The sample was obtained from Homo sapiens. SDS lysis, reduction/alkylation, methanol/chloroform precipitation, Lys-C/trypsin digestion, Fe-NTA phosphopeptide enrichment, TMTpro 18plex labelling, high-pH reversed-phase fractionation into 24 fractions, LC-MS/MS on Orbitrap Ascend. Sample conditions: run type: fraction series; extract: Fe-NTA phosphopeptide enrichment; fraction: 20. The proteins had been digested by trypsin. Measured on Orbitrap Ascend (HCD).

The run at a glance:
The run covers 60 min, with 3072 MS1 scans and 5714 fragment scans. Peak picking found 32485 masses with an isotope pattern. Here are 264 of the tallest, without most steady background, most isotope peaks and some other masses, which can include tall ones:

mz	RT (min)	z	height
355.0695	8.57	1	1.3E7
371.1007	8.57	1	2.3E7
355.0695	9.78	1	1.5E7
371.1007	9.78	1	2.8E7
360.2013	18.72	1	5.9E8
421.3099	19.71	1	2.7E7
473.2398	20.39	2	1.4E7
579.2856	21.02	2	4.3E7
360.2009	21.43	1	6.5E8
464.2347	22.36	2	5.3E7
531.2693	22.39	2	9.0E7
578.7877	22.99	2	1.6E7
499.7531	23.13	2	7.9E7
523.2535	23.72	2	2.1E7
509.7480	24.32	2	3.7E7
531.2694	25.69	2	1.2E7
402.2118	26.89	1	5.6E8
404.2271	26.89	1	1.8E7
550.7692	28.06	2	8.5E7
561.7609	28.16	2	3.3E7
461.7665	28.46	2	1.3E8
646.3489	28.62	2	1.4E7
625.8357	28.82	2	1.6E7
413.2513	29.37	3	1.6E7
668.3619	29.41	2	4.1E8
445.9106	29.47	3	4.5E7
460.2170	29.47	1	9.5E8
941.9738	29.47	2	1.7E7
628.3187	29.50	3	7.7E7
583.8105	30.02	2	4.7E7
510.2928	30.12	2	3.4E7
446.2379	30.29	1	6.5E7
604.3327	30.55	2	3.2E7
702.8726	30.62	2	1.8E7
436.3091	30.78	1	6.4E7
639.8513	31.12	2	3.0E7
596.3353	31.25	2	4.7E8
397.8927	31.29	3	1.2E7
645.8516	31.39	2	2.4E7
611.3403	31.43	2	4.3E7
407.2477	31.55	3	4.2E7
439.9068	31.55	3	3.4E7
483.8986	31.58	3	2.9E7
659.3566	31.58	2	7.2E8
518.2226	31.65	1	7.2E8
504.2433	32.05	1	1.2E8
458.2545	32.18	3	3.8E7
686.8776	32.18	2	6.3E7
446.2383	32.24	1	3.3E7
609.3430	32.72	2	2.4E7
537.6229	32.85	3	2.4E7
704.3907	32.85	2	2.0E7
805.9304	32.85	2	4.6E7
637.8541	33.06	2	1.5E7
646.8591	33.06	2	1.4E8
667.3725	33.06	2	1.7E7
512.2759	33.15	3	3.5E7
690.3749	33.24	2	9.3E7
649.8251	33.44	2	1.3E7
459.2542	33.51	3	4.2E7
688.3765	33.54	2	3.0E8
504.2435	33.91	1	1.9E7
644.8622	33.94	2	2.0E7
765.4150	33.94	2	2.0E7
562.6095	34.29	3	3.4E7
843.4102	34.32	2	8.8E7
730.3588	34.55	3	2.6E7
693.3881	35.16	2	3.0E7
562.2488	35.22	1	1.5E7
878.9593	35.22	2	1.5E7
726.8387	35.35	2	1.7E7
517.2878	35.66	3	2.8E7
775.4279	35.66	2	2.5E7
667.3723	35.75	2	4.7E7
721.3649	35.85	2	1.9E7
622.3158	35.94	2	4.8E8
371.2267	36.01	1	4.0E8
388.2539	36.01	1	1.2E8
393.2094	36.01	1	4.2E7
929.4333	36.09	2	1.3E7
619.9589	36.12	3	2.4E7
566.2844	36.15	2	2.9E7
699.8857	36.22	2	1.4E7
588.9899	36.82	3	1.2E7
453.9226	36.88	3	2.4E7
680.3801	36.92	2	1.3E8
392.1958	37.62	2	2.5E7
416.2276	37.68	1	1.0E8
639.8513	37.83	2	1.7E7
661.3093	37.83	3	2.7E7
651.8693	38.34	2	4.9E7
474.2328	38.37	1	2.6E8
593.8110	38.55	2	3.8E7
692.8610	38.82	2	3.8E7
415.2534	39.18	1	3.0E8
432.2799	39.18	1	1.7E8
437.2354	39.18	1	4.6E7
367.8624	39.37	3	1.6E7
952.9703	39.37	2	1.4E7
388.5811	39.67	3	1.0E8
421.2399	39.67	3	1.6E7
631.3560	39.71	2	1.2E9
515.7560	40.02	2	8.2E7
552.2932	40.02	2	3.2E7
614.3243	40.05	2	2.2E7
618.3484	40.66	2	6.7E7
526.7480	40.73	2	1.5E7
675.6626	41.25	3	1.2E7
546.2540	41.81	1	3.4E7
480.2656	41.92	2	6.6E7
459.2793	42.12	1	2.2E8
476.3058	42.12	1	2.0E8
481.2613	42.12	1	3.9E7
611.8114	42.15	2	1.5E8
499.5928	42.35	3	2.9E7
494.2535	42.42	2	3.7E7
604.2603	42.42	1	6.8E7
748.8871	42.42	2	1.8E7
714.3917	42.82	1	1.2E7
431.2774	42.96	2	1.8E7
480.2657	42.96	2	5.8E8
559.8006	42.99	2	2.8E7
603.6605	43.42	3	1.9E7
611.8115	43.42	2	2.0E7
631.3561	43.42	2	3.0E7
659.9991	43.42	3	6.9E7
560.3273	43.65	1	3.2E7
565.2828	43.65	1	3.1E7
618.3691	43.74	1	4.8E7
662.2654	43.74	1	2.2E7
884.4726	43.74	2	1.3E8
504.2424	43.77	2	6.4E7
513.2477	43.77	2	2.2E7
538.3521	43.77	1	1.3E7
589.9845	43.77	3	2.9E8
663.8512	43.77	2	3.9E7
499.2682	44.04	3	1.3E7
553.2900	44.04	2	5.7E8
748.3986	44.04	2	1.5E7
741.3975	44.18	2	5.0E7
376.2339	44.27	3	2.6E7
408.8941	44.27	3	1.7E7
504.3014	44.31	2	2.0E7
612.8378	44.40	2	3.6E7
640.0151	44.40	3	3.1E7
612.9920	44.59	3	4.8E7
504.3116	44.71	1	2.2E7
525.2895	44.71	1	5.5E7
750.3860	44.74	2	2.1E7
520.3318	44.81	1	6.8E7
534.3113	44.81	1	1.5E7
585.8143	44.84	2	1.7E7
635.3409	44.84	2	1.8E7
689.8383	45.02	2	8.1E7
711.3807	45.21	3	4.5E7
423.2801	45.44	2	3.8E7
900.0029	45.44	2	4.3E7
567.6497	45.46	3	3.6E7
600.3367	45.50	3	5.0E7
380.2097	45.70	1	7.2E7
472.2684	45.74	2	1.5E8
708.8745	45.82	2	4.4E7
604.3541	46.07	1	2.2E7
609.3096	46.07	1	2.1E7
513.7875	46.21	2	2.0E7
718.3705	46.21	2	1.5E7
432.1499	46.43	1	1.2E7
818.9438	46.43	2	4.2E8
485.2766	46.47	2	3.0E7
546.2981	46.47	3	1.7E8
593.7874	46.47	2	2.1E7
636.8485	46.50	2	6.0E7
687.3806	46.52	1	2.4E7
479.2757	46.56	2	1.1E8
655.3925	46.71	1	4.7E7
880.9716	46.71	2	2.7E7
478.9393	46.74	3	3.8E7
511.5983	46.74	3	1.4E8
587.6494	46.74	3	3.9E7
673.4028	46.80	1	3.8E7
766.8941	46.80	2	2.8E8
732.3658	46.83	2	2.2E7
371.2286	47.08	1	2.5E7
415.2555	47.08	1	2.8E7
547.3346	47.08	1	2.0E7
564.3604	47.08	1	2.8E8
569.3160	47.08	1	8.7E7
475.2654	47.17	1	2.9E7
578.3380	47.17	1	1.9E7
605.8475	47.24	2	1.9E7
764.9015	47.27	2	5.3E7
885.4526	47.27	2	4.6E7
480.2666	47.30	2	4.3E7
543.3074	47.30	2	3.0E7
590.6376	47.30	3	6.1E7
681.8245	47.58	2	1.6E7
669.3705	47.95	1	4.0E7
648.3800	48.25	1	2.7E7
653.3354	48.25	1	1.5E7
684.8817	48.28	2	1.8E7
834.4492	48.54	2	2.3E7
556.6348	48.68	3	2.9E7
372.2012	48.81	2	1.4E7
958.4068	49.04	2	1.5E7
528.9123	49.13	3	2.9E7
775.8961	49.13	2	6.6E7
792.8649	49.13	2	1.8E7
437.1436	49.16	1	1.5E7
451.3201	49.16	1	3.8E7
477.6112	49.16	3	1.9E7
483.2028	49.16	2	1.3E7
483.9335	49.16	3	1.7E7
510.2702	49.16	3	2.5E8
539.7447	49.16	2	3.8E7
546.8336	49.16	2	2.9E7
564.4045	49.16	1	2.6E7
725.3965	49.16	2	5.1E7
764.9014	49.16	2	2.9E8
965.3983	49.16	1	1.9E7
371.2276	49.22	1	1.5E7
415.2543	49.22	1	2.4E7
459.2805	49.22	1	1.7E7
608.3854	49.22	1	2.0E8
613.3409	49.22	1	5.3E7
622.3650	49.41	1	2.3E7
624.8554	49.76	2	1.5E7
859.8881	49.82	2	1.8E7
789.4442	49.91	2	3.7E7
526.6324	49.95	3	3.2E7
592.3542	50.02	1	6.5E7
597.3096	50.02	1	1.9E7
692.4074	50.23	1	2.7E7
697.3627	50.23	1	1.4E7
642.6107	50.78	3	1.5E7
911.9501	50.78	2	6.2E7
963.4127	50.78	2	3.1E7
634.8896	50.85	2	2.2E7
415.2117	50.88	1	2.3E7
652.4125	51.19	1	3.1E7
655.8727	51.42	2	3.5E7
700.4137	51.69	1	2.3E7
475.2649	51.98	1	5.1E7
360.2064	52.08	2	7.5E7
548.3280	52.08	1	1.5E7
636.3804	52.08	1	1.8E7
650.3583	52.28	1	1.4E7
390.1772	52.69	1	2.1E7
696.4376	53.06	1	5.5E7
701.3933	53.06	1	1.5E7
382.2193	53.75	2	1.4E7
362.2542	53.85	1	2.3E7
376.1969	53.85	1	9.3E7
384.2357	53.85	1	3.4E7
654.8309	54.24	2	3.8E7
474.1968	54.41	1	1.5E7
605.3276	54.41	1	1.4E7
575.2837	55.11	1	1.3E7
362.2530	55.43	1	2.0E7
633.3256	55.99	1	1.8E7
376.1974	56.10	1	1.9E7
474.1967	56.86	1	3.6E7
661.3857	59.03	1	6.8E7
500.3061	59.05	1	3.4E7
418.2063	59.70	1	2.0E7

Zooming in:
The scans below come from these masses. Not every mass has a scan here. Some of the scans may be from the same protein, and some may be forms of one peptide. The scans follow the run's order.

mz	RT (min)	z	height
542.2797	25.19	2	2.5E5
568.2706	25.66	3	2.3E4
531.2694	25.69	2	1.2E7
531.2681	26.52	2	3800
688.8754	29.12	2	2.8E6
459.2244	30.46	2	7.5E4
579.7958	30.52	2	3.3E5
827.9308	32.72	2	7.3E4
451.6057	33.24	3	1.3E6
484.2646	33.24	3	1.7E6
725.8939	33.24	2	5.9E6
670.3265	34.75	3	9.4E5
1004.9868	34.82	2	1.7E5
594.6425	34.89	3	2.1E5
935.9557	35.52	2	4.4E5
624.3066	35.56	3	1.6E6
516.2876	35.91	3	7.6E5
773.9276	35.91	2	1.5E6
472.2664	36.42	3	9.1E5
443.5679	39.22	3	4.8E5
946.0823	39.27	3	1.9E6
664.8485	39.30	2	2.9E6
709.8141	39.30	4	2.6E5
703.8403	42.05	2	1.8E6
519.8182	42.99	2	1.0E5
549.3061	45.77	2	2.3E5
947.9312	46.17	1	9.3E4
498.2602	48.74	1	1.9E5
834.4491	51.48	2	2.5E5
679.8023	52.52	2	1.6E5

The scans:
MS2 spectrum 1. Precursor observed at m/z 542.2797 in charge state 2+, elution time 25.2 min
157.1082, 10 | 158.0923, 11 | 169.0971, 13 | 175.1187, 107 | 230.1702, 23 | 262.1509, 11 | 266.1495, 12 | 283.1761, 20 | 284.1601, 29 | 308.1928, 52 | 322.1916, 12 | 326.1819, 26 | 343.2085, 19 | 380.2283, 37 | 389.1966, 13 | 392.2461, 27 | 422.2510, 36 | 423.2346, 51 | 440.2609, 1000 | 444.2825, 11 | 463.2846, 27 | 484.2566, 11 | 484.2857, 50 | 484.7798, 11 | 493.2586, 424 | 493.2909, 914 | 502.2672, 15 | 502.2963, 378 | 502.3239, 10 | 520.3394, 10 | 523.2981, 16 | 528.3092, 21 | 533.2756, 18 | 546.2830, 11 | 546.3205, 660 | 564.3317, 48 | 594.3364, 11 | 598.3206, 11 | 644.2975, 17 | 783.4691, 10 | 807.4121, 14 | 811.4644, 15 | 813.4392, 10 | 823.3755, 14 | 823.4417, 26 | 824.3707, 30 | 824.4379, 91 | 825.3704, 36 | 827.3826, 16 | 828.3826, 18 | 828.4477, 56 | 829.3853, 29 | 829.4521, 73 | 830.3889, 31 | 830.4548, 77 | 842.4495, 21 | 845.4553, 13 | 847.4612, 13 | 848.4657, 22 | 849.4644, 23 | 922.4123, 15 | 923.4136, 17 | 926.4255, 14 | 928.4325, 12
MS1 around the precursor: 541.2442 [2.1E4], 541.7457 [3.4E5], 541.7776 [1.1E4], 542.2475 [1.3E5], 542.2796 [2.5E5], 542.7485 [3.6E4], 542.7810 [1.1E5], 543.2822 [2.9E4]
Peak labels:
- 175.12: y1 +R
- 343.21: y3 +PA
- 440.26: y4 +P
- 392.25: b1 +[+304.2071]-S
- 463.28: b2 +A
- 644.30: b3 +T[+79.9663]
- 157.11: y1-18
- 158.09: y1-17
- 326.18: y3-17
- 422.25: y4-18
- 423.23: y4-17
- 523.30: y5-98
- 262.15: y5-98^2
- 594.34: y6-98
- 546.32: b3-98
- 811.46: b6-98
- 493.29: parent-98^2
- 533.28: parent-18^2
- 169.10: int(PA)
- 266.15: int(PPA)
Candidate: [+304.2071]-SAT[+79.9663]PPAR - 0.95

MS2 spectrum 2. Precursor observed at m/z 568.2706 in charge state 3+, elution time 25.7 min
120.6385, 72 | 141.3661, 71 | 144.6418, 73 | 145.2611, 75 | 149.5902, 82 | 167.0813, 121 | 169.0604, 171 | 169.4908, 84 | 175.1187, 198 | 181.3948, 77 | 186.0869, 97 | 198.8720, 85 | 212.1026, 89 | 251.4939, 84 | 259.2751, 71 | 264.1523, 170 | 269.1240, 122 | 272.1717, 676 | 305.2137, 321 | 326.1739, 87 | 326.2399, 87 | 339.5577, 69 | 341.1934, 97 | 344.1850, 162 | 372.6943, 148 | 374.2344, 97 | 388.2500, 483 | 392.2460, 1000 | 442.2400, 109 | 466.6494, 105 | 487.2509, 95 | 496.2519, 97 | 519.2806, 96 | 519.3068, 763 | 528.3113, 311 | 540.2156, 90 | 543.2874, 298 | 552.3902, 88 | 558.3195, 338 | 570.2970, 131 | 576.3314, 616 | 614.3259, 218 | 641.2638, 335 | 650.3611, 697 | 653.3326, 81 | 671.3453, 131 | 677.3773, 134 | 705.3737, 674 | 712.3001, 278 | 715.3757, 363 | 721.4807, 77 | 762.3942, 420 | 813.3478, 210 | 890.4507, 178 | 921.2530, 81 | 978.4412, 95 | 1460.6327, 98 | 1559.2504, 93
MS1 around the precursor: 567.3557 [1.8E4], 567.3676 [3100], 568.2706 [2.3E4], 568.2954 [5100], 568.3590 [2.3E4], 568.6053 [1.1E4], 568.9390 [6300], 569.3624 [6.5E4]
Peak labels:
- 175.12: y1 +R
- 272.17: y2 +P
- 540.22: y4 +TS[+79.9663]
- 641.26: y5 +T
- 712.30: y6 +A
- 813.35: y7 +T
- 392.25: b1 +[+304.2071]-S
- 576.33: b3 +PS
- 705.37: b4 +E
- 762.39: b5 +G
- 890.45: b6 +Q
- 341.19: y3-98
- 442.24: y4-98
- 543.29: y5-98
- 614.33: y6-98
- 715.38: y7-98
- 558.32: b3-18
- 677.38: a4
- 186.09: int(GQ)
- 305.21: whole tag
Candidate: [+304.2071]-SPSEGQTATTS[+79.9663]PR - 0.98

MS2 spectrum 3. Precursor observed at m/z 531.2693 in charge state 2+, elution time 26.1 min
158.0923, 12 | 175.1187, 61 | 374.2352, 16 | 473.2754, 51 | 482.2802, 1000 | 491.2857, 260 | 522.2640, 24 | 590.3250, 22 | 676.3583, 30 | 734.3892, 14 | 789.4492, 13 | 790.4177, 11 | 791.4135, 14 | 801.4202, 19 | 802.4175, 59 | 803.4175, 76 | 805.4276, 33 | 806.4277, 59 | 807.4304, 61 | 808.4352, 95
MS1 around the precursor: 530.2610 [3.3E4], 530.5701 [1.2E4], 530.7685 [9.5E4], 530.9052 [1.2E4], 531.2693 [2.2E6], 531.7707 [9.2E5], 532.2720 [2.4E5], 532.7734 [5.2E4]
Peak labels:
- 175.12: y1 +R
- 590.33: y6
- 158.09: y1-17
- 676.36: b5-98
- 789.45: b6-98
- 482.28: parent-98^2
- 522.26: parent-18^2
Candidate: [+304.2071]-S[+79.9663]SSGALR - 0.80

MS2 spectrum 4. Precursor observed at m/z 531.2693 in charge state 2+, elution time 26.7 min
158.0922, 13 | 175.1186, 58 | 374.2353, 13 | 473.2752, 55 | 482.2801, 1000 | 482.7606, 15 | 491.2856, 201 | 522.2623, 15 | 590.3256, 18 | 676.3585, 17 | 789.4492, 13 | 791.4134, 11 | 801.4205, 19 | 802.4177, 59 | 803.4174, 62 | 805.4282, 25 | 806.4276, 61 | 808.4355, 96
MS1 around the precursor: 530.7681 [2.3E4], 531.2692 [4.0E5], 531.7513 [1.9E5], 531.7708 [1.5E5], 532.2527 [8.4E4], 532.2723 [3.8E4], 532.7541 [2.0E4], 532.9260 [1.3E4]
Peak labels:
- 175.12: y1 +R
- 590.33: y6
- 158.09: y1-17
- 676.36: b5-98
- 789.45: b6-98
- 482.28: parent-98^2
- 522.26: parent-18^2
Candidate: [+304.2071]-S[+79.9663]SSGALR - 0.85

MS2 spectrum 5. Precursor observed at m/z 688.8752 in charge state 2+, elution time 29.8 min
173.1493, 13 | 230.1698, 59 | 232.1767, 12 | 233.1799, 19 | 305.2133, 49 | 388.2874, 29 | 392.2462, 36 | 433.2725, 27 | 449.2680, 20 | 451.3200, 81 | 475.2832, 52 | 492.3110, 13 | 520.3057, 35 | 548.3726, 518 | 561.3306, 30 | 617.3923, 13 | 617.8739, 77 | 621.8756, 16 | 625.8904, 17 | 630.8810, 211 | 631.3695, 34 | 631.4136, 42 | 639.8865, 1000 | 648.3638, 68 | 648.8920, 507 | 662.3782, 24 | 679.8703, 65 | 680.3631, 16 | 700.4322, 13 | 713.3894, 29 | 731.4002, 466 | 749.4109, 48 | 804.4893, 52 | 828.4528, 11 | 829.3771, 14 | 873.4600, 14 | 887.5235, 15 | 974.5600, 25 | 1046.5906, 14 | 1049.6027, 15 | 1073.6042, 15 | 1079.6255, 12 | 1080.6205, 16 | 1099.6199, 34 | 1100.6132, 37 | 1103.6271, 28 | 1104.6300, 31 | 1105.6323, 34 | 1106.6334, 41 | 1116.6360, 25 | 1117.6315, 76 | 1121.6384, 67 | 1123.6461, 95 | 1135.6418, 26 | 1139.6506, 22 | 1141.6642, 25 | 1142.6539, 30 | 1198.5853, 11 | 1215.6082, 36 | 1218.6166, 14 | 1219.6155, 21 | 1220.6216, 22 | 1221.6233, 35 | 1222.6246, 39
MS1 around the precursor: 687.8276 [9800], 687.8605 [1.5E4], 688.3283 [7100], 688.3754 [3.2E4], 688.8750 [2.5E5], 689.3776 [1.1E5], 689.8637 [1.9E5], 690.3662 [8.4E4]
Peak labels:
- 451.32: y1 +K[+304.2071]
- 548.37: y2 +P
- 392.25: b1 +[+304.2071]-S
- 449.27: b2 +G
- 520.31: b3 +A
- 648.36: b4 +Q
- 829.38: b5 +T[+79.9663]
- 631.41: y3-98
- 887.52: y6-98
- 731.40: b5-98
- 828.45: b6-98
- 492.31: a3
- 639.89: parent-98^2
- 679.87: parent-18^2
- 680.36: parent-17^2
- 305.21: whole tag
Candidate: [+304.2071]-SGAQT[+79.9663]PK[+304.2071] - 0.99

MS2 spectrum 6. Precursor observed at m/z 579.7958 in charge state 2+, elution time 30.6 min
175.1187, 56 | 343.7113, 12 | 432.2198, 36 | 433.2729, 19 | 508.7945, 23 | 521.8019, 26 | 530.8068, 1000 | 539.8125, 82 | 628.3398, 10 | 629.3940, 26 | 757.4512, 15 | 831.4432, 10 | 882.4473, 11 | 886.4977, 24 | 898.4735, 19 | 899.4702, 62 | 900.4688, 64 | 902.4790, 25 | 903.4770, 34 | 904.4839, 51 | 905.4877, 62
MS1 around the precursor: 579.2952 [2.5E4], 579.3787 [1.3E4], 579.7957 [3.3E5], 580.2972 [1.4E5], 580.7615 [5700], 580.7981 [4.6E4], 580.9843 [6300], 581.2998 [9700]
Peak labels:
- 175.12: y1 +R
- 432.22: y4 +GAE
- 433.27: b1 +[+304.2071]-Q
- 628.34: y6-98
- 629.39: b3-98
- 757.45: b5-98
- 886.50: b6-98
- 530.81: parent-98^2
Candidate: [+304.2071]-QLT[+79.9663]GAER - 0.99

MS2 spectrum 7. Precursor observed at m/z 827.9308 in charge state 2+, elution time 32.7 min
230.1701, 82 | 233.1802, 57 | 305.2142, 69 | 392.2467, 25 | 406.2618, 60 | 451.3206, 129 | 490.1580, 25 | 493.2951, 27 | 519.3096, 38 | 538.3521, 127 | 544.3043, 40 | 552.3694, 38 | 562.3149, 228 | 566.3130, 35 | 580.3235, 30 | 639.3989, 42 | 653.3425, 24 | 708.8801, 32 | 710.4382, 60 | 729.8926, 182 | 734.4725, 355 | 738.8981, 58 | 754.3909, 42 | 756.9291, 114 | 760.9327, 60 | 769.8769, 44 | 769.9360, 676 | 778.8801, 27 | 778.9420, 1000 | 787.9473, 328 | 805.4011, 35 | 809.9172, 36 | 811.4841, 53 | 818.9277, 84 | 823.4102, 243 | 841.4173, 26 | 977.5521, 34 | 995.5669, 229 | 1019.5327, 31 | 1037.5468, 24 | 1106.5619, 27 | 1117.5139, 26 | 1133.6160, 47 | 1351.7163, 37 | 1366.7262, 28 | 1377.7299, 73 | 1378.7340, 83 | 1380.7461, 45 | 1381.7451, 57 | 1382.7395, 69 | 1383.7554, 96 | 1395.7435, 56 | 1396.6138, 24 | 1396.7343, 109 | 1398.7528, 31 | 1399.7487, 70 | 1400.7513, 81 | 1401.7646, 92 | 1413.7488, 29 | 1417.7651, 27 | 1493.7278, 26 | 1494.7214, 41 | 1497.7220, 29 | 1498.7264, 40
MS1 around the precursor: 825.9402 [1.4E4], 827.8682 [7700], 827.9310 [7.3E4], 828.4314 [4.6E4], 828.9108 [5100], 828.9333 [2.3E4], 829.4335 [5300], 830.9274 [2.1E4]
Peak labels:
- 451.32: y1 +K[+304.2071]
- 552.37: y2 +T
- 639.40: y3 +S
- 710.44: y4 +A
- 811.48: y5 +T
- 995.57: y7 +PS
- 406.26: b1 +[+304.2071]-T
- 493.30: b2 +S
- 977.55: y7-18
- 562.31: b3-98
- 1106.56: b9-98
- 778.94: parent-98^2
- 818.93: parent-18^2
- 305.21: whole tag
Candidate: [+304.2071]-TSS[+79.9663]PSTASTK[+304.2071] - 0.95

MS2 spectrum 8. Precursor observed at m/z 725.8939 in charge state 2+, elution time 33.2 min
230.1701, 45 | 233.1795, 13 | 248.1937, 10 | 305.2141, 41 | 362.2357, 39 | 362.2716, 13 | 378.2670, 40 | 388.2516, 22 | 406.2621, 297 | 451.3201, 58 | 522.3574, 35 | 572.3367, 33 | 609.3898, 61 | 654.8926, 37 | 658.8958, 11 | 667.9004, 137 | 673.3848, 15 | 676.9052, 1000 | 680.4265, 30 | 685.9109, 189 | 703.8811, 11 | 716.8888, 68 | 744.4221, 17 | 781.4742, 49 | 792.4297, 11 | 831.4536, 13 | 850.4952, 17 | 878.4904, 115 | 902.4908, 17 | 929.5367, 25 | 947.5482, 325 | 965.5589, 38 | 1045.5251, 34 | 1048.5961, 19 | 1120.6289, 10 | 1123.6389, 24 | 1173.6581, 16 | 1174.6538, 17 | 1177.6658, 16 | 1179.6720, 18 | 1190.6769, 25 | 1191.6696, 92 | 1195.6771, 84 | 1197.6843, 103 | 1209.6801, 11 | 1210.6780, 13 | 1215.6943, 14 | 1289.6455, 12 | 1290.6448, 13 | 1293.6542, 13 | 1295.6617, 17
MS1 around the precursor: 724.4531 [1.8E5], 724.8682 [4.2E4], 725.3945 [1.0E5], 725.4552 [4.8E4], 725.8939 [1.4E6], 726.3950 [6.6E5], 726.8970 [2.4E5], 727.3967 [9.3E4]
Peak labels:
- 451.32: y1 +K[+304.2071]
- 522.36: y2 +A
- 609.39: y3 +S
- 680.43: y4 +A
- 781.47: y5 +T
- 1045.53: y7 +PS[+79.9663]
- 406.26: b1 +[+304.2071]-T
- 850.50: y6-98
- 947.55: y7-98
- 572.34: b3-98
- 673.38: b4-98
- 744.42: b5-98
- 831.45: b6-98
- 902.49: b7-98
- 378.27: a1
- 676.91: parent-98^2
- 716.89: parent-18^2
- 305.21: whole tag
Candidate: [+304.2071]-TPS[+79.9663]TASAK[+304.2071] - 0.98

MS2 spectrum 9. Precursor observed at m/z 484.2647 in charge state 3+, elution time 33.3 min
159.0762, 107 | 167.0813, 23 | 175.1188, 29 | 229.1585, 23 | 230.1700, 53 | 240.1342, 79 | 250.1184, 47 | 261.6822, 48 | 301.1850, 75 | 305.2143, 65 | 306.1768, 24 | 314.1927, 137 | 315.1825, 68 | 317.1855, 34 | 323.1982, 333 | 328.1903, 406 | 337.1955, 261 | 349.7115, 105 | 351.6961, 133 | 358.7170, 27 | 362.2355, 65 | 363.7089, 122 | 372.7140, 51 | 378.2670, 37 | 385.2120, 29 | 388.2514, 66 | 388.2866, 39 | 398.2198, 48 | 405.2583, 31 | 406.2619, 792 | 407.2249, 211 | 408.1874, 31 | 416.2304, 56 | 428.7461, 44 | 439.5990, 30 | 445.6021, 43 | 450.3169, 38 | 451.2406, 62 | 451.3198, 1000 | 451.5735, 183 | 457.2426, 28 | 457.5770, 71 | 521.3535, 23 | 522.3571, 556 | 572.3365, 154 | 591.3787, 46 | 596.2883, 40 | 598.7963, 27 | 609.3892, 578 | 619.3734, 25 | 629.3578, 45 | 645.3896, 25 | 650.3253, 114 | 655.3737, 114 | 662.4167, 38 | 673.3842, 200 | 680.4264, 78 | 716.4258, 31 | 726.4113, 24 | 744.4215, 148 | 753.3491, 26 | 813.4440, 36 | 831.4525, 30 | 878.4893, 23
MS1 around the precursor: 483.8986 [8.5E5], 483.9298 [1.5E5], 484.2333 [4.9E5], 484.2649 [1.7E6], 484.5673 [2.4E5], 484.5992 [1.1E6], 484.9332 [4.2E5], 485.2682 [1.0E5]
Same neutral mass as scan 8, at another charge and at about the same time. Recurring here: scan 8's b1, y1, y2, y3 and y4.
Peak labels:
- 451.32: y1 +K[+304.2071]
- 522.36: y2 +A
- 261.68: y2^2
- 609.39: y3 +S
- 680.43: y4 +A
- 406.26: b1 +[+304.2071]-T
- 591.38: y3-18
- 662.42: y4-18
- 572.34: b3-98
- 673.38: b4-98
- 753.35: b4-18
- 744.42: b5-98
- 831.45: b6-98
- 378.27: a1
- 159.08: int(AS)
- 305.21: whole tag
Candidate: [+304.2071]-TPS[+79.9663]TASAK[+304.2071] - 0.90; [+304.2071]-TPST[+79.9663]ASAK[+304.2071] - 0.05

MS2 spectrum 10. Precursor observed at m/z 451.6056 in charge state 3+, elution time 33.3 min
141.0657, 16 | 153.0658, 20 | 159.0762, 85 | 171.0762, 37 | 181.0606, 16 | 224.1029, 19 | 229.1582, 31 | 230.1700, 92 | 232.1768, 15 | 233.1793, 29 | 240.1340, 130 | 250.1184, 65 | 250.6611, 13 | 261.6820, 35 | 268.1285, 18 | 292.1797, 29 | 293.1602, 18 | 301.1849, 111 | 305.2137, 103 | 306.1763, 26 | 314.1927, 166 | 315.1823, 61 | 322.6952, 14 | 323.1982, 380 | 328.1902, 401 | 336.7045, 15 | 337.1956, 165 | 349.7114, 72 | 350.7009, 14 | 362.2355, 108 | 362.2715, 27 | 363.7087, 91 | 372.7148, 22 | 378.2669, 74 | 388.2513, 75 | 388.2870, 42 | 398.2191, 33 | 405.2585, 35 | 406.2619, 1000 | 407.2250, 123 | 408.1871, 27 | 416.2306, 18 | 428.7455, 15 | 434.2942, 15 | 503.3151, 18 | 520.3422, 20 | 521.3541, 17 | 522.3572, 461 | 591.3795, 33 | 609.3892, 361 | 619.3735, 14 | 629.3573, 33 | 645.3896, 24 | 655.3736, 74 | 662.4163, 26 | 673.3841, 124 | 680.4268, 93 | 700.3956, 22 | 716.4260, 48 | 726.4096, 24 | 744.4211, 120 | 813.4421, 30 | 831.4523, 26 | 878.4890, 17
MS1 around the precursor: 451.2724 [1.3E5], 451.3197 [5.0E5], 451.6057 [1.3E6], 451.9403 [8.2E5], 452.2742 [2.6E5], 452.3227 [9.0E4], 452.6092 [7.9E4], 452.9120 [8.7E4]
Relative to scan 9, the neutral mass is about 97.98 Da lighter. The peaks in common include scan 9's b1, y2, y2^2, y3 and y4.
Peak labels:
- 522.36: y2 +AK[+304.2071]
- 261.68: y2^2
- 609.39: y3 +S
- 680.43: y4 +A
- 406.26: b1 +[+304.2071]-T
- 503.32: b2 +P
- 673.38: b4 +S[-18.0106]T
- 744.42: b5 +A
- 831.45: b6 +S
- 434.29: y1-17
- 591.38: y3-18
- 662.42: y4-18
- 655.37: b4-18
- 726.41: b5-18
- 813.44: b6-18
- 378.27: a1
- 645.39: a4
- 716.43: a5
- 141.07: int(AS-18)
- 153.07: int(S[-18.0106]T-18)
- 159.08: int(AS)
- 171.08: int(S[-18.0106]T)
- 250.12: int(PS[-18.0106]T-18)
- 268.13: int(PS[-18.0106]T)
- 305.21: whole tag
Candidate: [+304.2071]-TPS[-18.0106]TASAK[+304.2071] - 0.60; [+304.2071]-TPST[-18.0106]ASAK[+304.2071] - 0.25

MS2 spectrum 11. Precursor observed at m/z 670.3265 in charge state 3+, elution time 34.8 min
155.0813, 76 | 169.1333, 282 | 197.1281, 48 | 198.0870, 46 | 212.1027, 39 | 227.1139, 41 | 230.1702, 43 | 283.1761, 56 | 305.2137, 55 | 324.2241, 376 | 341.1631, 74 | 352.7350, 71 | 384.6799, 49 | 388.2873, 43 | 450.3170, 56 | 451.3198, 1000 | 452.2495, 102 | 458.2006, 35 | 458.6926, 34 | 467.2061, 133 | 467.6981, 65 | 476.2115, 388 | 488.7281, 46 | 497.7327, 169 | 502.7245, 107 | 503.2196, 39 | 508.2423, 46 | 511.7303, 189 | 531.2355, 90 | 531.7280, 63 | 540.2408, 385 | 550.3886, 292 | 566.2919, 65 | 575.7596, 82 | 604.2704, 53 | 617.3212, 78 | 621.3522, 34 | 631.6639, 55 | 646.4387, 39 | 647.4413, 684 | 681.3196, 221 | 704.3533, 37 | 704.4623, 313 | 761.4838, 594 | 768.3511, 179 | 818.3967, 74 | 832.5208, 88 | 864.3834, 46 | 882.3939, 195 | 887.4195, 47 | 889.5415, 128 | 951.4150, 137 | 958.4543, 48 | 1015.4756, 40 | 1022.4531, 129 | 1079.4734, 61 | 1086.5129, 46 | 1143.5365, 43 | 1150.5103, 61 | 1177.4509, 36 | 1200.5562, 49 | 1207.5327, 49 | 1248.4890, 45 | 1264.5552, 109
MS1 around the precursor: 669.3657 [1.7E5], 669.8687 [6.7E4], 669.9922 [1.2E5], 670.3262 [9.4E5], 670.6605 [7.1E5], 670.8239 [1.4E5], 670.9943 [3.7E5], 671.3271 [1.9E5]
Peak labels:
- 451.32: y1 +K[+304.2071]
- 550.39: y2 +V
- 647.44: y3 +P
- 324.22: y3^2
- 704.46: y4 +G
- 352.74: y4^2
- 761.48: y5 +G
- 832.52: y6 +A
- 889.54: y7 +G
- 452.25: b1 +[+304.2071]-M[+15.9949]
- 566.29: b2 +N
- 681.32: b3 +D
- 768.35: b4 +S
- 882.39: b5 +N
- 1177.45: b8 +S[+79.9663]AG
- 1248.49: b9 +A
- 617.32: b3-64
- 704.35: b4-64
- 818.40: b5-64
- 864.38: b5-18
- 951.42: b6-98
- 1022.45: b7-98
- 1079.47: b8-98
- 1150.51: b9-98
- 1207.53: b10-98
- 1264.56: b11-98
- 155.08: int(GP)
- 169.13: int(PV-28)
- 197.13: int(PV)
- 212.10: int(GGP)
- 305.21: whole tag
Candidate: [+304.2071]-M[+15.9949]NDSNS[+79.9663]AGAGGPVK[+304.2071] - 0.99

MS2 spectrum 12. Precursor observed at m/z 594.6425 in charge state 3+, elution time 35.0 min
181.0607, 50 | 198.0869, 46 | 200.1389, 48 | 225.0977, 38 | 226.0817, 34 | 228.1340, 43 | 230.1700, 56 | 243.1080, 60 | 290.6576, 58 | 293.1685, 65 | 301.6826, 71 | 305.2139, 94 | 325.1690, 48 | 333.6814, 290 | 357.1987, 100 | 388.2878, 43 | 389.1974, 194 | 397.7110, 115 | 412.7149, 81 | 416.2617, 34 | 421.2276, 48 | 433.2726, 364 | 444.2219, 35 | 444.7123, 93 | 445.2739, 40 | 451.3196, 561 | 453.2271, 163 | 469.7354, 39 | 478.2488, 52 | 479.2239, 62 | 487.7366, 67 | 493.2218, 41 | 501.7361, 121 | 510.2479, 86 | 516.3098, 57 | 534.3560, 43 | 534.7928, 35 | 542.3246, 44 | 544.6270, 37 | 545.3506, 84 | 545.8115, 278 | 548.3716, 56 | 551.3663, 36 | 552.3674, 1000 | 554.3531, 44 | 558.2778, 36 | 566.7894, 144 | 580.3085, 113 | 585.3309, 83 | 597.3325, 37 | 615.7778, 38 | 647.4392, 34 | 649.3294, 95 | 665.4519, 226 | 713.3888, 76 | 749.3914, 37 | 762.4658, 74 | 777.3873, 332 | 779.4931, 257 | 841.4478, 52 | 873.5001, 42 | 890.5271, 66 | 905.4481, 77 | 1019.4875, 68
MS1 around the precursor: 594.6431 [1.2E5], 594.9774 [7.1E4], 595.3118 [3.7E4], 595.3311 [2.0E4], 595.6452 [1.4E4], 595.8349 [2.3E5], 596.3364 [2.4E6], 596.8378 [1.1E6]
Peak labels:
- 451.32: y1 +K[+304.2071]
- 552.37: y2 +T
- 665.45: y3 +L
- 779.49: y4 +N
- 433.27: b1 +[+304.2071]-Q
- 580.31: b2 +M[+15.9949]
- 534.36: y2-18
- 647.44: y3-18
- 762.47: y4-17
- 890.53: y5-17
- 445.27: y5-18^2
- 516.31: b2-64
- 649.33: b3-98
- 777.39: b4-98
- 905.45: b5-98
- 1019.49: b6-98
- 200.14: int(NL-28)
- 228.13: int(NL)
- 243.11: int(QN)
- 305.21: whole tag
Candidate: [+304.2071]-QM[+15.9949]S[+79.9663]QQNLTK[+304.2071] - 0.99

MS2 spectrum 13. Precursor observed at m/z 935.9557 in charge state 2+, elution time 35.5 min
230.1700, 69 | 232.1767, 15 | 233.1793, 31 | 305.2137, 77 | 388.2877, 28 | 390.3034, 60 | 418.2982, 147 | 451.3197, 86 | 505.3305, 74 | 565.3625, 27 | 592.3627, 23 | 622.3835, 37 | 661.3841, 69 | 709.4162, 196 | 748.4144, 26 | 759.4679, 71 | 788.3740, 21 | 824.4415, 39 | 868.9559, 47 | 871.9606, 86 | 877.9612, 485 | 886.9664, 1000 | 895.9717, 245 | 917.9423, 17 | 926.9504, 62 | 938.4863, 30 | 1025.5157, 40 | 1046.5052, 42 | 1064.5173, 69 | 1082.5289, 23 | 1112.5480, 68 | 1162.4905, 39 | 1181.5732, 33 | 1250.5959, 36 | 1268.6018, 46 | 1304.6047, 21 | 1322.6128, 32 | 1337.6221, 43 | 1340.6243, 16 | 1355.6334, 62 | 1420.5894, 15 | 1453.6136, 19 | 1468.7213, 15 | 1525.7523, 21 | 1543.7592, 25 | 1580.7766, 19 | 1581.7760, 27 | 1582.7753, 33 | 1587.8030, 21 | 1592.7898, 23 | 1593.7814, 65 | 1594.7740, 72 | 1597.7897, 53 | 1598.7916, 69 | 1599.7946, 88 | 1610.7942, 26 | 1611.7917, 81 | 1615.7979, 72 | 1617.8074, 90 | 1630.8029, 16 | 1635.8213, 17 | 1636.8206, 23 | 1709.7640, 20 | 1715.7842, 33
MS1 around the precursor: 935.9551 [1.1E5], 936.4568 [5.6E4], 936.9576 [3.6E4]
Peak labels:
- 451.32: y1 +K[+304.2071]
- 565.36: y2 +N
- 622.38: y3 +G
- 709.42: y4 +S
- 824.44: y5 +D
- 938.49: y6 +N
- 1025.52: y7 +S
- 1112.55: y8 +S
- 1453.61: y11 +SSS[+79.9663]
- 418.30: b1 +[+304.2071]-L
- 505.33: b2 +S
- 592.36: b3 +S
- 1162.49: b8
- 1420.59: b11 +SGN
- 1181.57: y9-98
- 1268.60: y10-98
- 1355.63: y11-98
- 661.38: b4-98
- 748.41: b5-98
- 1064.52: b8-98
- 1322.61: b11-98
- 390.30: a1
- 886.97: parent-98^2
- 926.95: parent-18^2
- 305.21: whole tag
Candidate: [+304.2071]-LSSS[+79.9663]SSNDSGNK[+304.2071] - 0.95

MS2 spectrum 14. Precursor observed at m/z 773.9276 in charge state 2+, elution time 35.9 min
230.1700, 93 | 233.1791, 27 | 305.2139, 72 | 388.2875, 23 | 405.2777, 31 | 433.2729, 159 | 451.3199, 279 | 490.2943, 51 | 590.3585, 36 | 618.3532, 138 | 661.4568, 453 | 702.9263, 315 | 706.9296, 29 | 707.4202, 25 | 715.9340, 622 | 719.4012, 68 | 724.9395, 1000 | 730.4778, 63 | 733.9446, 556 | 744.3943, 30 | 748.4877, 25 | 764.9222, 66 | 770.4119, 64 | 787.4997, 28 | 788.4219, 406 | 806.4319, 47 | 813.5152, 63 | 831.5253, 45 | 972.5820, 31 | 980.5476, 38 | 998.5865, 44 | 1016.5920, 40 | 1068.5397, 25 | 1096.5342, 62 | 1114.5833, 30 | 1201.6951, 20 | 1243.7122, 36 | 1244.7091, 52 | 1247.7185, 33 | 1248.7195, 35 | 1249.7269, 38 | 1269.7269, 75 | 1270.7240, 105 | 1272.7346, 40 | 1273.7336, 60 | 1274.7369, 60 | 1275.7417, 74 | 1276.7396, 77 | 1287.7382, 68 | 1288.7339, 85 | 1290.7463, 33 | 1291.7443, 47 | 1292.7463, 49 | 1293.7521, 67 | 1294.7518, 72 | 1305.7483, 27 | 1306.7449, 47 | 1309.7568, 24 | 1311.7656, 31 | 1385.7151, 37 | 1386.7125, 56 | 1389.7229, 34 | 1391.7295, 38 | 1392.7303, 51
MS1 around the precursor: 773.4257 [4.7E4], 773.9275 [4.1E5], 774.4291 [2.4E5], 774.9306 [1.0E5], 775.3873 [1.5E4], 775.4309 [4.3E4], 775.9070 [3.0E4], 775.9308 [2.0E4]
Peak labels:
- 451.32: y1 +K[+304.2071]
- 661.46: y3 +PI
- 1114.58: y7
- 433.27: b1 +[+304.2071]-Q
- 490.29: b2 +G
- 618.35: b3 +Q
- 719.40: b4 +T
- 1096.53: b7 +S[+79.9663]PI
- 730.48: y4-98
- 831.53: y5-98
- 788.42: b5-98
- 405.28: a1
- 590.36: a3
- 1068.54: a7
- 724.94: parent-98^2
- 764.92: parent-18^2
- 305.21: whole tag
Candidate: [+304.2071]-QGQTS[+79.9663]PIK[+304.2071] - 0.95

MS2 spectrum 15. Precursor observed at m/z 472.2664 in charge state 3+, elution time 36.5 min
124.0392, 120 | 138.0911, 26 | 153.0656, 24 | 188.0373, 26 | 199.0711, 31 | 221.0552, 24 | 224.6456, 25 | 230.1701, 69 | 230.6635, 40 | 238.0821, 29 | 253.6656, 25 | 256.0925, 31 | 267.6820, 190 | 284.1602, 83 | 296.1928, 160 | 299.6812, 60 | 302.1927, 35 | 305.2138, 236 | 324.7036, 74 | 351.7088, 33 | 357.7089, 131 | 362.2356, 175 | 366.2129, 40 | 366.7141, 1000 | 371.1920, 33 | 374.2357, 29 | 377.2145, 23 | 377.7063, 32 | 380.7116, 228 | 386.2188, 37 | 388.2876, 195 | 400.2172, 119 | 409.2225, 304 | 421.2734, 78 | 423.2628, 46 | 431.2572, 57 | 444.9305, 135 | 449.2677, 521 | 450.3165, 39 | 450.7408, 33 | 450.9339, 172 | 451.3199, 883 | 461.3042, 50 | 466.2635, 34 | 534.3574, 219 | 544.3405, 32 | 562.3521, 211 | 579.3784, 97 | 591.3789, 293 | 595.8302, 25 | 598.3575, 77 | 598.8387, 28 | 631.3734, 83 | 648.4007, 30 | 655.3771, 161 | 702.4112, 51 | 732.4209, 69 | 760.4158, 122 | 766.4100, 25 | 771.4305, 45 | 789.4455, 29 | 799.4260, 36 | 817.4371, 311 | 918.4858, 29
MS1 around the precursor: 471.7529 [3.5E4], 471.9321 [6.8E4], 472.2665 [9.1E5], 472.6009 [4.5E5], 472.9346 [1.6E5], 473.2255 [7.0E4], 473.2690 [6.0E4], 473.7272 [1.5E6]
Peak labels:
- 451.32: y1 +K[+304.2071]
- 598.36: y2 +M[+15.9949]
- 299.68: y2^2
- 655.38: y3 +G
- 362.24: b1 +[+304.2071]-G
- 449.27: b2 +S
- 562.35: b3 +L
- 631.37: b4 +S[-18.0106]
- 760.42: b5 +E
- 817.44: b6 +G
- 267.68: y2-64^2
- 591.38: y3-64
- 766.41: y4-18
- 431.26: b2-18
- 544.34: b3-18
- 799.43: b6-18
- 421.27: a2
- 534.36: a3
- 732.42: a5
- 789.45: a6
- 450.93: parent-64^3
- 466.26: parent-18^3
- 199.07: int(S[-18.0106]E)
- 238.08: int(S[-18.0106]EG-18)
- 256.09: int(S[-18.0106]EG)
- 305.21: whole tag
Candidate: [+304.2071]-GSLS[-18.0106]EGM[+15.9949]K[+304.2071] - 0.85; [+304.2071]-GSLSE[-18.0106]GM[+15.9949]K[+304.2071] - 0.05

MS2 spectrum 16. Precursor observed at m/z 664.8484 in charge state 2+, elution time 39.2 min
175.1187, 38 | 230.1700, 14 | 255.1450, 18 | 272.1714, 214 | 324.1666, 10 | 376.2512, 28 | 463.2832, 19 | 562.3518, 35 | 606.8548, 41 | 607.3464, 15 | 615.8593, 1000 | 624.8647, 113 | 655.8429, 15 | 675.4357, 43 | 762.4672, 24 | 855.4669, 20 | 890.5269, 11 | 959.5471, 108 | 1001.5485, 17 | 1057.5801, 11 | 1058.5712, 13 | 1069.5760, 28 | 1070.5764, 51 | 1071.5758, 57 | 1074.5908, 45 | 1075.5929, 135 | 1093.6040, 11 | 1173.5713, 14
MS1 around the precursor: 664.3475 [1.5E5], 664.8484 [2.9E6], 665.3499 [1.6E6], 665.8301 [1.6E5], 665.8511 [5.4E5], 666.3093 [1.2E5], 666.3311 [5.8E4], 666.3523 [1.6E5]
Peak labels:
- 175.12: y1 +R
- 272.17: y2 +P
- 376.25: b1 +[+304.2071]-A
- 463.28: b2 +S
- 562.35: b3 +V
- 675.44: b4 +L
- 762.47: b5 +S
- 890.53: b6 +Q
- 255.15: y2-17
- 855.47: y8-98
- 959.55: b7-98
- 615.86: parent-98^2
- 655.84: parent-18^2
Candidate: [+304.2071]-ASVLSQS[+79.9663]PR - 0.99

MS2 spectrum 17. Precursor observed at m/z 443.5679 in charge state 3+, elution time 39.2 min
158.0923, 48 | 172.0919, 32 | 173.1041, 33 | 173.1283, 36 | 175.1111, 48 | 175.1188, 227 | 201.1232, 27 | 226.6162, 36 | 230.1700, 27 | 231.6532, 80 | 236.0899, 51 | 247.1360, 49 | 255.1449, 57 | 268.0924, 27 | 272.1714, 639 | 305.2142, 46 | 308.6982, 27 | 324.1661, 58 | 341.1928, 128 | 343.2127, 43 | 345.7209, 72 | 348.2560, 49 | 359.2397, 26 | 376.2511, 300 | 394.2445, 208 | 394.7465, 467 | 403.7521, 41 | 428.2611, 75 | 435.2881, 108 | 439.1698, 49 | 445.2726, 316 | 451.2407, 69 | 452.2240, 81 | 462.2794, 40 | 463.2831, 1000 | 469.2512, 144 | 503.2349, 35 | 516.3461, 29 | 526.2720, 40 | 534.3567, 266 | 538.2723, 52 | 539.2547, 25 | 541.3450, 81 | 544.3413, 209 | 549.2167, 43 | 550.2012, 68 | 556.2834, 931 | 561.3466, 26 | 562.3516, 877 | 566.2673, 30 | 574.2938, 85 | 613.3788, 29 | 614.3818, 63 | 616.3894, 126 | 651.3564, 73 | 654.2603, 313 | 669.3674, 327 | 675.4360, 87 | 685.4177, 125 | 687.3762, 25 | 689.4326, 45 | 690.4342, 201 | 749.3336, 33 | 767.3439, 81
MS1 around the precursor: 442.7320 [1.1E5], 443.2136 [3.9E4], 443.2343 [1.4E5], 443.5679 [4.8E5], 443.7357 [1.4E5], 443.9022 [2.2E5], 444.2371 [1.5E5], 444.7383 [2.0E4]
Same neutral mass as scan 16, in a different charge state and at about the same time. Recurring here: scan 16's b1, b2, b3, b4, y1 and y2.
Peak labels:
- 175.12: y1 +R
- 272.17: y2 +P
- 439.17: y3 +S[+79.9663]
- 654.26: y5 +SQ
- 767.34: y6 +L
- 376.25: b1 +[+304.2071]-A
- 463.28: b2 +S
- 562.35: b3 +V
- 675.44: b4 +L
- 158.09: y1-17
- 255.14: y2-17
- 341.19: y3-98
- 469.25: y4-98
- 549.22: y4-18
- 550.20: y4-17
- 556.28: y5-98
- 669.37: y6-98
- 749.33: y6-18
- 445.27: b2-18
- 544.34: b3-18
- 348.26: a1
- 435.29: a2
- 534.36: a3
- 173.13: int(LS-28)
- 201.12: int(LS)
- 305.21: whole tag
Candidate: [+304.2071]-ASVLSQS[+79.9663]PR - 0.99

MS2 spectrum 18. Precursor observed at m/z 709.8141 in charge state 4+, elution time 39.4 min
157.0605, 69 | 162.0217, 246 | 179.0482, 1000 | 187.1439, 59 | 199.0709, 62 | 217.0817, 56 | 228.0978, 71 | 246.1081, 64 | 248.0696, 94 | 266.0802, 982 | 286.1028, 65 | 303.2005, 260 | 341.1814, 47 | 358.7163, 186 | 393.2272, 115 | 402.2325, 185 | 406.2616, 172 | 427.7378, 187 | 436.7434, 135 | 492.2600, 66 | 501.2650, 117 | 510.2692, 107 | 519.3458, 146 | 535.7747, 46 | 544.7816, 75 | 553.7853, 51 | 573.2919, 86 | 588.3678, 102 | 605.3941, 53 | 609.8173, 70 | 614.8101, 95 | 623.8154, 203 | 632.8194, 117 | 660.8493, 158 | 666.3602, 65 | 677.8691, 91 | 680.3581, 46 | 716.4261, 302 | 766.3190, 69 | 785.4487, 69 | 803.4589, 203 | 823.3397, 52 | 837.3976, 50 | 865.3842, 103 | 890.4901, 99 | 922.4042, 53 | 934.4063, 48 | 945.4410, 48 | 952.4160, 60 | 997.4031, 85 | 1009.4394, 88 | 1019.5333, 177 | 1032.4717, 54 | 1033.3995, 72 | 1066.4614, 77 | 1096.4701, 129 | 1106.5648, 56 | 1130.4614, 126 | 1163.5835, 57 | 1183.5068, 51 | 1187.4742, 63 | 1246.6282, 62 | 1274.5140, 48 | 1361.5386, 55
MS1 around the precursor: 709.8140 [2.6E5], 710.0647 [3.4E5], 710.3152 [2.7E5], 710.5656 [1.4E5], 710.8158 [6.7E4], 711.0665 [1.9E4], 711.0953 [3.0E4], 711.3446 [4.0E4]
Peak labels:
- 179.05: y1 +C[+57.0215]
- 266.08: y2 +S
- 1033.40: y9
- 1130.46: y10 +P
- 1187.47: y11 +G
- 1274.51: y12 +S
- 1361.54: y13 +S
- 406.26: b1 +[+304.2071]-T
- 519.35: b2 +L
- 248.07: y2-18
- 1066.46: y10-64
- 588.37: b3-98
- 716.43: b4-98
- 803.46: b5-98
- 890.49: b6-98
- 1019.53: b7-98
- 1106.56: b8-98
- 1163.58: b9-98
- 199.07: int(SE-18)
- 217.08: int(SE)
- 228.10: int(SGT-18)
- 246.11: int(SGT)
Candidate: [+304.2071]-TLS[+79.9663]QSSESGTLSSGPPGHTM[+15.9949]EVSC[+57.0215] - 0.95

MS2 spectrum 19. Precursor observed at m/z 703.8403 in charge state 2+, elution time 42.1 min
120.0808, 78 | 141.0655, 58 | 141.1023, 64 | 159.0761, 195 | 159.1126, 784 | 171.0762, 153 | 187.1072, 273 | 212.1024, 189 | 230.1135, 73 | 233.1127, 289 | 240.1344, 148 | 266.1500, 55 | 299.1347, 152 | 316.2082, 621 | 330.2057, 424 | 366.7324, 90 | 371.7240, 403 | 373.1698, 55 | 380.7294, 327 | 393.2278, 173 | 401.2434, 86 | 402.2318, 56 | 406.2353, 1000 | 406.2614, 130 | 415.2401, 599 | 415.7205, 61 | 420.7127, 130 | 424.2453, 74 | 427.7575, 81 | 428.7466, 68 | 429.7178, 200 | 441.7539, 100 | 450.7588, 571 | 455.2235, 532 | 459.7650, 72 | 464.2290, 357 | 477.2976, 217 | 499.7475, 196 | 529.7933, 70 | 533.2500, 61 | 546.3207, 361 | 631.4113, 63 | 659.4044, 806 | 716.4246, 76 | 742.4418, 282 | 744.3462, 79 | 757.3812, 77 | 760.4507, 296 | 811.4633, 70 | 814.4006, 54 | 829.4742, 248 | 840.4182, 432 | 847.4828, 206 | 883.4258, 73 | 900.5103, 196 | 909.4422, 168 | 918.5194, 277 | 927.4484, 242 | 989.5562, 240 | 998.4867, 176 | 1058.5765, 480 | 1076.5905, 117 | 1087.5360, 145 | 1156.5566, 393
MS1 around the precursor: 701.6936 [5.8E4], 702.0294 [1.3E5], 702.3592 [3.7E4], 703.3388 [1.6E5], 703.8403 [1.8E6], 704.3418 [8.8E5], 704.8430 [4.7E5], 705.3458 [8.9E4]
Peak labels:
- 233.11: y2 +VD
- 406.26: b1 +[+304.2071]-T
- 477.30: b2 +A
- 757.38: b4 +S[+79.9663]L
- 1087.54: b8
- 373.17: y4-18
- 546.32: b3-98
- 659.40: b4-98
- 760.45: b5-98
- 840.42: b5-18
- 847.48: b6-98
- 927.45: b6-18
- 918.52: b7-98
- 998.49: b7-18
- 989.56: b8-98
- 1076.59: b9-98
- 1156.56: b9-18
- 212.10: int(SAA-18)
- 230.11: int(SAA)
Candidate: [+304.2071]-TAS[+79.9663]LTSAASVD - 0.99

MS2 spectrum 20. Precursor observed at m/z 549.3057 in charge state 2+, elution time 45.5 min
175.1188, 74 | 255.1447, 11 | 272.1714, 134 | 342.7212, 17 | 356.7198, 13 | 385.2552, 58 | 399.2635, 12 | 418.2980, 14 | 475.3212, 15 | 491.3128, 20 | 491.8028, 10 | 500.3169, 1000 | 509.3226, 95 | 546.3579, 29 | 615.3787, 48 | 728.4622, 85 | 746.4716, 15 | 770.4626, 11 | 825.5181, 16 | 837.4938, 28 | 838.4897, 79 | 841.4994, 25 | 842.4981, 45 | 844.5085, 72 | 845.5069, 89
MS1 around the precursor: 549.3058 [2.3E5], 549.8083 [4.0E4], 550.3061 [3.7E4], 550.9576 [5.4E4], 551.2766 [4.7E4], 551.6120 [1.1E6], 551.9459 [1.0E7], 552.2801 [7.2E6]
Peak labels:
- 175.12: y1 +R
- 272.17: y2 +P
- 475.32: b2 +[+304.2071]-GL
- 546.36: b3 +A
- 255.14: y2-17
- 728.46: b5-98
- 825.52: b6-98
- 500.32: parent-98^2
Candidate: [+304.2071]-GLALS[+79.9663]PR - 0.45; [+304.2071]-GLAS[+79.9663]LPR - 0.05

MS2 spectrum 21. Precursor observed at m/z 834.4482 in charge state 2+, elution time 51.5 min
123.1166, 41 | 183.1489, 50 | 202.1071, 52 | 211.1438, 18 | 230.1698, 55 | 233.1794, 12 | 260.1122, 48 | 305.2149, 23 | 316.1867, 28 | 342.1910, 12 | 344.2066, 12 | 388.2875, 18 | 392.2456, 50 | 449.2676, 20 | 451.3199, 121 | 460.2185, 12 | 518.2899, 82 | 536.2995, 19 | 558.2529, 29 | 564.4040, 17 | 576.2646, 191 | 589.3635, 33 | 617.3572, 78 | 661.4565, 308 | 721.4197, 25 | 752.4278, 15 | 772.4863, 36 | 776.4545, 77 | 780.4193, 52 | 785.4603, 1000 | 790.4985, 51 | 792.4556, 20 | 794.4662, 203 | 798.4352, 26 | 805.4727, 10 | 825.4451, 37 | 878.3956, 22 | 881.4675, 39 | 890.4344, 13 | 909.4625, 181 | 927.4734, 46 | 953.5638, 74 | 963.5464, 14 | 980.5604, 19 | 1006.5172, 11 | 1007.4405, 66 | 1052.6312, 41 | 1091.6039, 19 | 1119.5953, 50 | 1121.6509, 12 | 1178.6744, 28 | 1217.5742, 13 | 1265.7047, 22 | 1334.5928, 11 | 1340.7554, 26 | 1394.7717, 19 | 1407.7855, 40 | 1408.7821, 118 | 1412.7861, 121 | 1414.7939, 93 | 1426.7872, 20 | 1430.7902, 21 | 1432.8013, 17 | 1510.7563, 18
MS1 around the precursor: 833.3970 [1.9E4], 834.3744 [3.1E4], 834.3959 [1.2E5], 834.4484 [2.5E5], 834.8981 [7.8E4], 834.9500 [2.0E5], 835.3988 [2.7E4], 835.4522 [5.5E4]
Peak labels:
- 451.32: y1 +K[+304.2071]
- 564.40: y2 +L
- 661.46: y3 +P
- 790.50: y4 +E
- 953.56: y5 +Y
- 1052.63: y6 +V
- 392.25: b1 +[+304.2071]-S
- 449.27: b2 +G
- 878.40: b5 +S[+79.9663]VY
- 1007.44: b6 +E
- 1217.57: b8 +PL
- 772.49: y4-18
- 1121.65: y7-98
- 1178.67: y8-98
- 518.29: b3-98
- 617.36: b4-98
- 780.42: b5-98
- 909.46: b6-98
- 1006.52: b7-98
- 1119.60: b8-98
- 785.46: parent-98^2
- 825.45: parent-18^2
- 183.15: int(PL-28)
- 211.14: int(PL)
- 305.21: whole tag
Candidate: [+304.2071]-SGS[+79.9663]VYEPLK[+304.2071] - 0.99

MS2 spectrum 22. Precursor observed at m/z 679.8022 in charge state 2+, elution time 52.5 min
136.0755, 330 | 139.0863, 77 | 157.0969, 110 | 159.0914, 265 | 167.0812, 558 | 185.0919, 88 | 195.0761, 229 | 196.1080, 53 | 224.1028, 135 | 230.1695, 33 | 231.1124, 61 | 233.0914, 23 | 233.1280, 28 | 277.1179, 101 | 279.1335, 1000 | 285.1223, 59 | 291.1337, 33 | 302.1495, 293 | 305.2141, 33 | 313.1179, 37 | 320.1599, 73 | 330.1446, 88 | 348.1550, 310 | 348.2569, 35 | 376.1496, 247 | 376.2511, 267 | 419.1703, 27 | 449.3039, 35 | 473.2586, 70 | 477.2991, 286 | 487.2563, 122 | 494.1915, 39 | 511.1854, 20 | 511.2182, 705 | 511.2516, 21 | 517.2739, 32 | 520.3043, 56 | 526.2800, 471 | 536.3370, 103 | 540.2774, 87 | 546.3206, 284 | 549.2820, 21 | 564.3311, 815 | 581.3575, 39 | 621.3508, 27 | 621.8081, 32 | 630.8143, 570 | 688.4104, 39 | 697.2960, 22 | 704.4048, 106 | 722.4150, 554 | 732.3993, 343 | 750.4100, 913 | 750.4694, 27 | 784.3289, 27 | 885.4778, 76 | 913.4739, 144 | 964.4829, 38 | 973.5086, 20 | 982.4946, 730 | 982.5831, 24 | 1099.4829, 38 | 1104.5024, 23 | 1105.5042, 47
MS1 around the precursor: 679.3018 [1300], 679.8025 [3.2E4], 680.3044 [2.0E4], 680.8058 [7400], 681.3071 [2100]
Peak labels:
- 279.13: y2 +PY
- 376.25: b1 +[+304.2071]-A
- 477.30: b2 +T
- 564.33: b3 +S
- 750.41: b4 +W
- 913.47: b5 +Y
- 348.16: y3-98
- 511.22: y4-98
- 697.30: y5-98
- 784.33: y6-98
- 546.32: b3-18
- 732.40: b4-18
- 982.49: b6-98
- 348.26: a1
- 449.30: a2
- 536.34: a3
- 722.42: a4
- 885.48: a5
- 630.81: parent-98^2
- 136.08: imm(Y)
- 159.09: imm(W)
- 305.21: whole tag
Candidate: [+304.2071]-ATSWYS[+79.9663]PY - 0.99

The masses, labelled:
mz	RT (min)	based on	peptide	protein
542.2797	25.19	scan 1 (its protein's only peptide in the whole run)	[+304.2071]-SAT[+79.9663]PPAR	APC2 (or a close relative) (rests on one peptide)
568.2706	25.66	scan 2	[+304.2071]-SPSEGQTATTS[+79.9663]PR	APC
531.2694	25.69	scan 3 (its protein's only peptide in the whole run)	[+304.2071]-S[+79.9663]SSGALR (uncertain)	DNMT1, if the peptide is right (rests on one peptide)
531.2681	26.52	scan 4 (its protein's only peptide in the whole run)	[+304.2071]-S[+79.9663]SSGALR	DNMT1 (rests on one peptide)
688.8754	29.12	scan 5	[+304.2071]-SGAQT[+79.9663]PK[+304.2071]	APC
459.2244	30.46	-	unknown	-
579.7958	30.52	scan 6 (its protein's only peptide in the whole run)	[+304.2071]-QLT[+79.9663]GAER	NOS1AP (rests on one peptide)
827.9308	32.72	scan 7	[+304.2071]-TSS[+79.9663]PSTASTK[+304.2071]	APC
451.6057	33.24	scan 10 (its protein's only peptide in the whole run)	[+304.2071]-TPS[-18.0106]TASAK[+304.2071] (site uncertain)	PCNX3 (rests on one peptide)
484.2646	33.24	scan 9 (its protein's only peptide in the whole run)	[+304.2071]-TPS[+79.9663]TASAK[+304.2071] (site uncertain)	PCNX3 (rests on one peptide)
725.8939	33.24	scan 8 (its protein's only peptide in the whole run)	[+304.2071]-TPS[+79.9663]TASAK[+304.2071]	PCNX3 (rests on one peptide)
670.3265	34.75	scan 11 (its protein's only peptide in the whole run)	[+304.2071]-M[+15.9949]NDSNS[+79.9663]AGAGGPVK[+304.2071]	RAB8B (rests on one peptide)
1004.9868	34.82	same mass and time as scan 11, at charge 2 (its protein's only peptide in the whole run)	[+304.2071]-M[+15.9949]NDSNS[+79.9663]AGAGGPVK[+304.2071]	RAB8B (rests on one peptide)
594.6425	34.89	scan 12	[+304.2071]-QM[+15.9949]S[+79.9663]QQNLTK[+304.2071]	APC
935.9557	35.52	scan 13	[+304.2071]-LSSS[+79.9663]SSNDSGNK[+304.2071]	AHNAK
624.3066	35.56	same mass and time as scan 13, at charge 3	[+304.2071]-LSSS[+79.9663]SSNDSGNK[+304.2071]	AHNAK
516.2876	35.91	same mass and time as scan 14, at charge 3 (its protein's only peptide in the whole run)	[+304.2071]-QGQTS[+79.9663]PIK[+304.2071]	TANC2 (rests on one peptide)
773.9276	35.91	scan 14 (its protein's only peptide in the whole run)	[+304.2071]-QGQTS[+79.9663]PIK[+304.2071]	TANC2 (rests on one peptide)
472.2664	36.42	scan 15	[+304.2071]-GSLS[-18.0106]EGM[+15.9949]K[+304.2071] (site uncertain)	PRP4K
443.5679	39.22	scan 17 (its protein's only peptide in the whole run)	[+304.2071]-ASVLSQS[+79.9663]PR	C7orf57 (rests on one peptide)
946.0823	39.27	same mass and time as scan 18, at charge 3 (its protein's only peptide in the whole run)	[+304.2071]-TLS[+79.9663]QSSESGTLSSGPPGHTM[+15.9949]EVSC[+57.0215]	NDRG2 (rests on one peptide)
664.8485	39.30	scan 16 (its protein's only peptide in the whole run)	[+304.2071]-ASVLSQS[+79.9663]PR	C7orf57 (rests on one peptide)
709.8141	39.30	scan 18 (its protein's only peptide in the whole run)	[+304.2071]-TLS[+79.9663]QSSESGTLSSGPPGHTM[+15.9949]EVSC[+57.0215]	NDRG2 (rests on one peptide)
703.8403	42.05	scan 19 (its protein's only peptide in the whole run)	[+304.2071]-TAS[+79.9663]LTSAASVD	NDRG2 (rests on one peptide)
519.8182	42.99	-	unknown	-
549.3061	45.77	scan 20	[+304.2071]-GLALS[+79.9663]PR (only a guess)	BCLAF3 (or a close relative), if the peptide is right
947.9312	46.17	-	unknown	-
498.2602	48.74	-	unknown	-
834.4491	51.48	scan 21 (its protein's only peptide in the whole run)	[+304.2071]-SGS[+79.9663]VYEPLK[+304.2071]	PHKB (rests on one peptide)
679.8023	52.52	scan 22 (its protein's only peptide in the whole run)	[+304.2071]-ATSWYS[+79.9663]PY	PABPN1 (or a close relative) (rests on one peptide)

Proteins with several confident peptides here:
- Scans 2, 5, 7 and 12: 4 peptides of Adenomatous polyposis coli protein (APC, P25054). These scans cover residues 1364-1370, 2260-2272, 2348-2357 and 2372-2380 of its 2843 residues.
- Scans 18 and 19: 2 peptides of Protein NDRG2 (NDRG2, Q9UN36). These scans cover residues 330-340 and 348-371 of its 371 residues.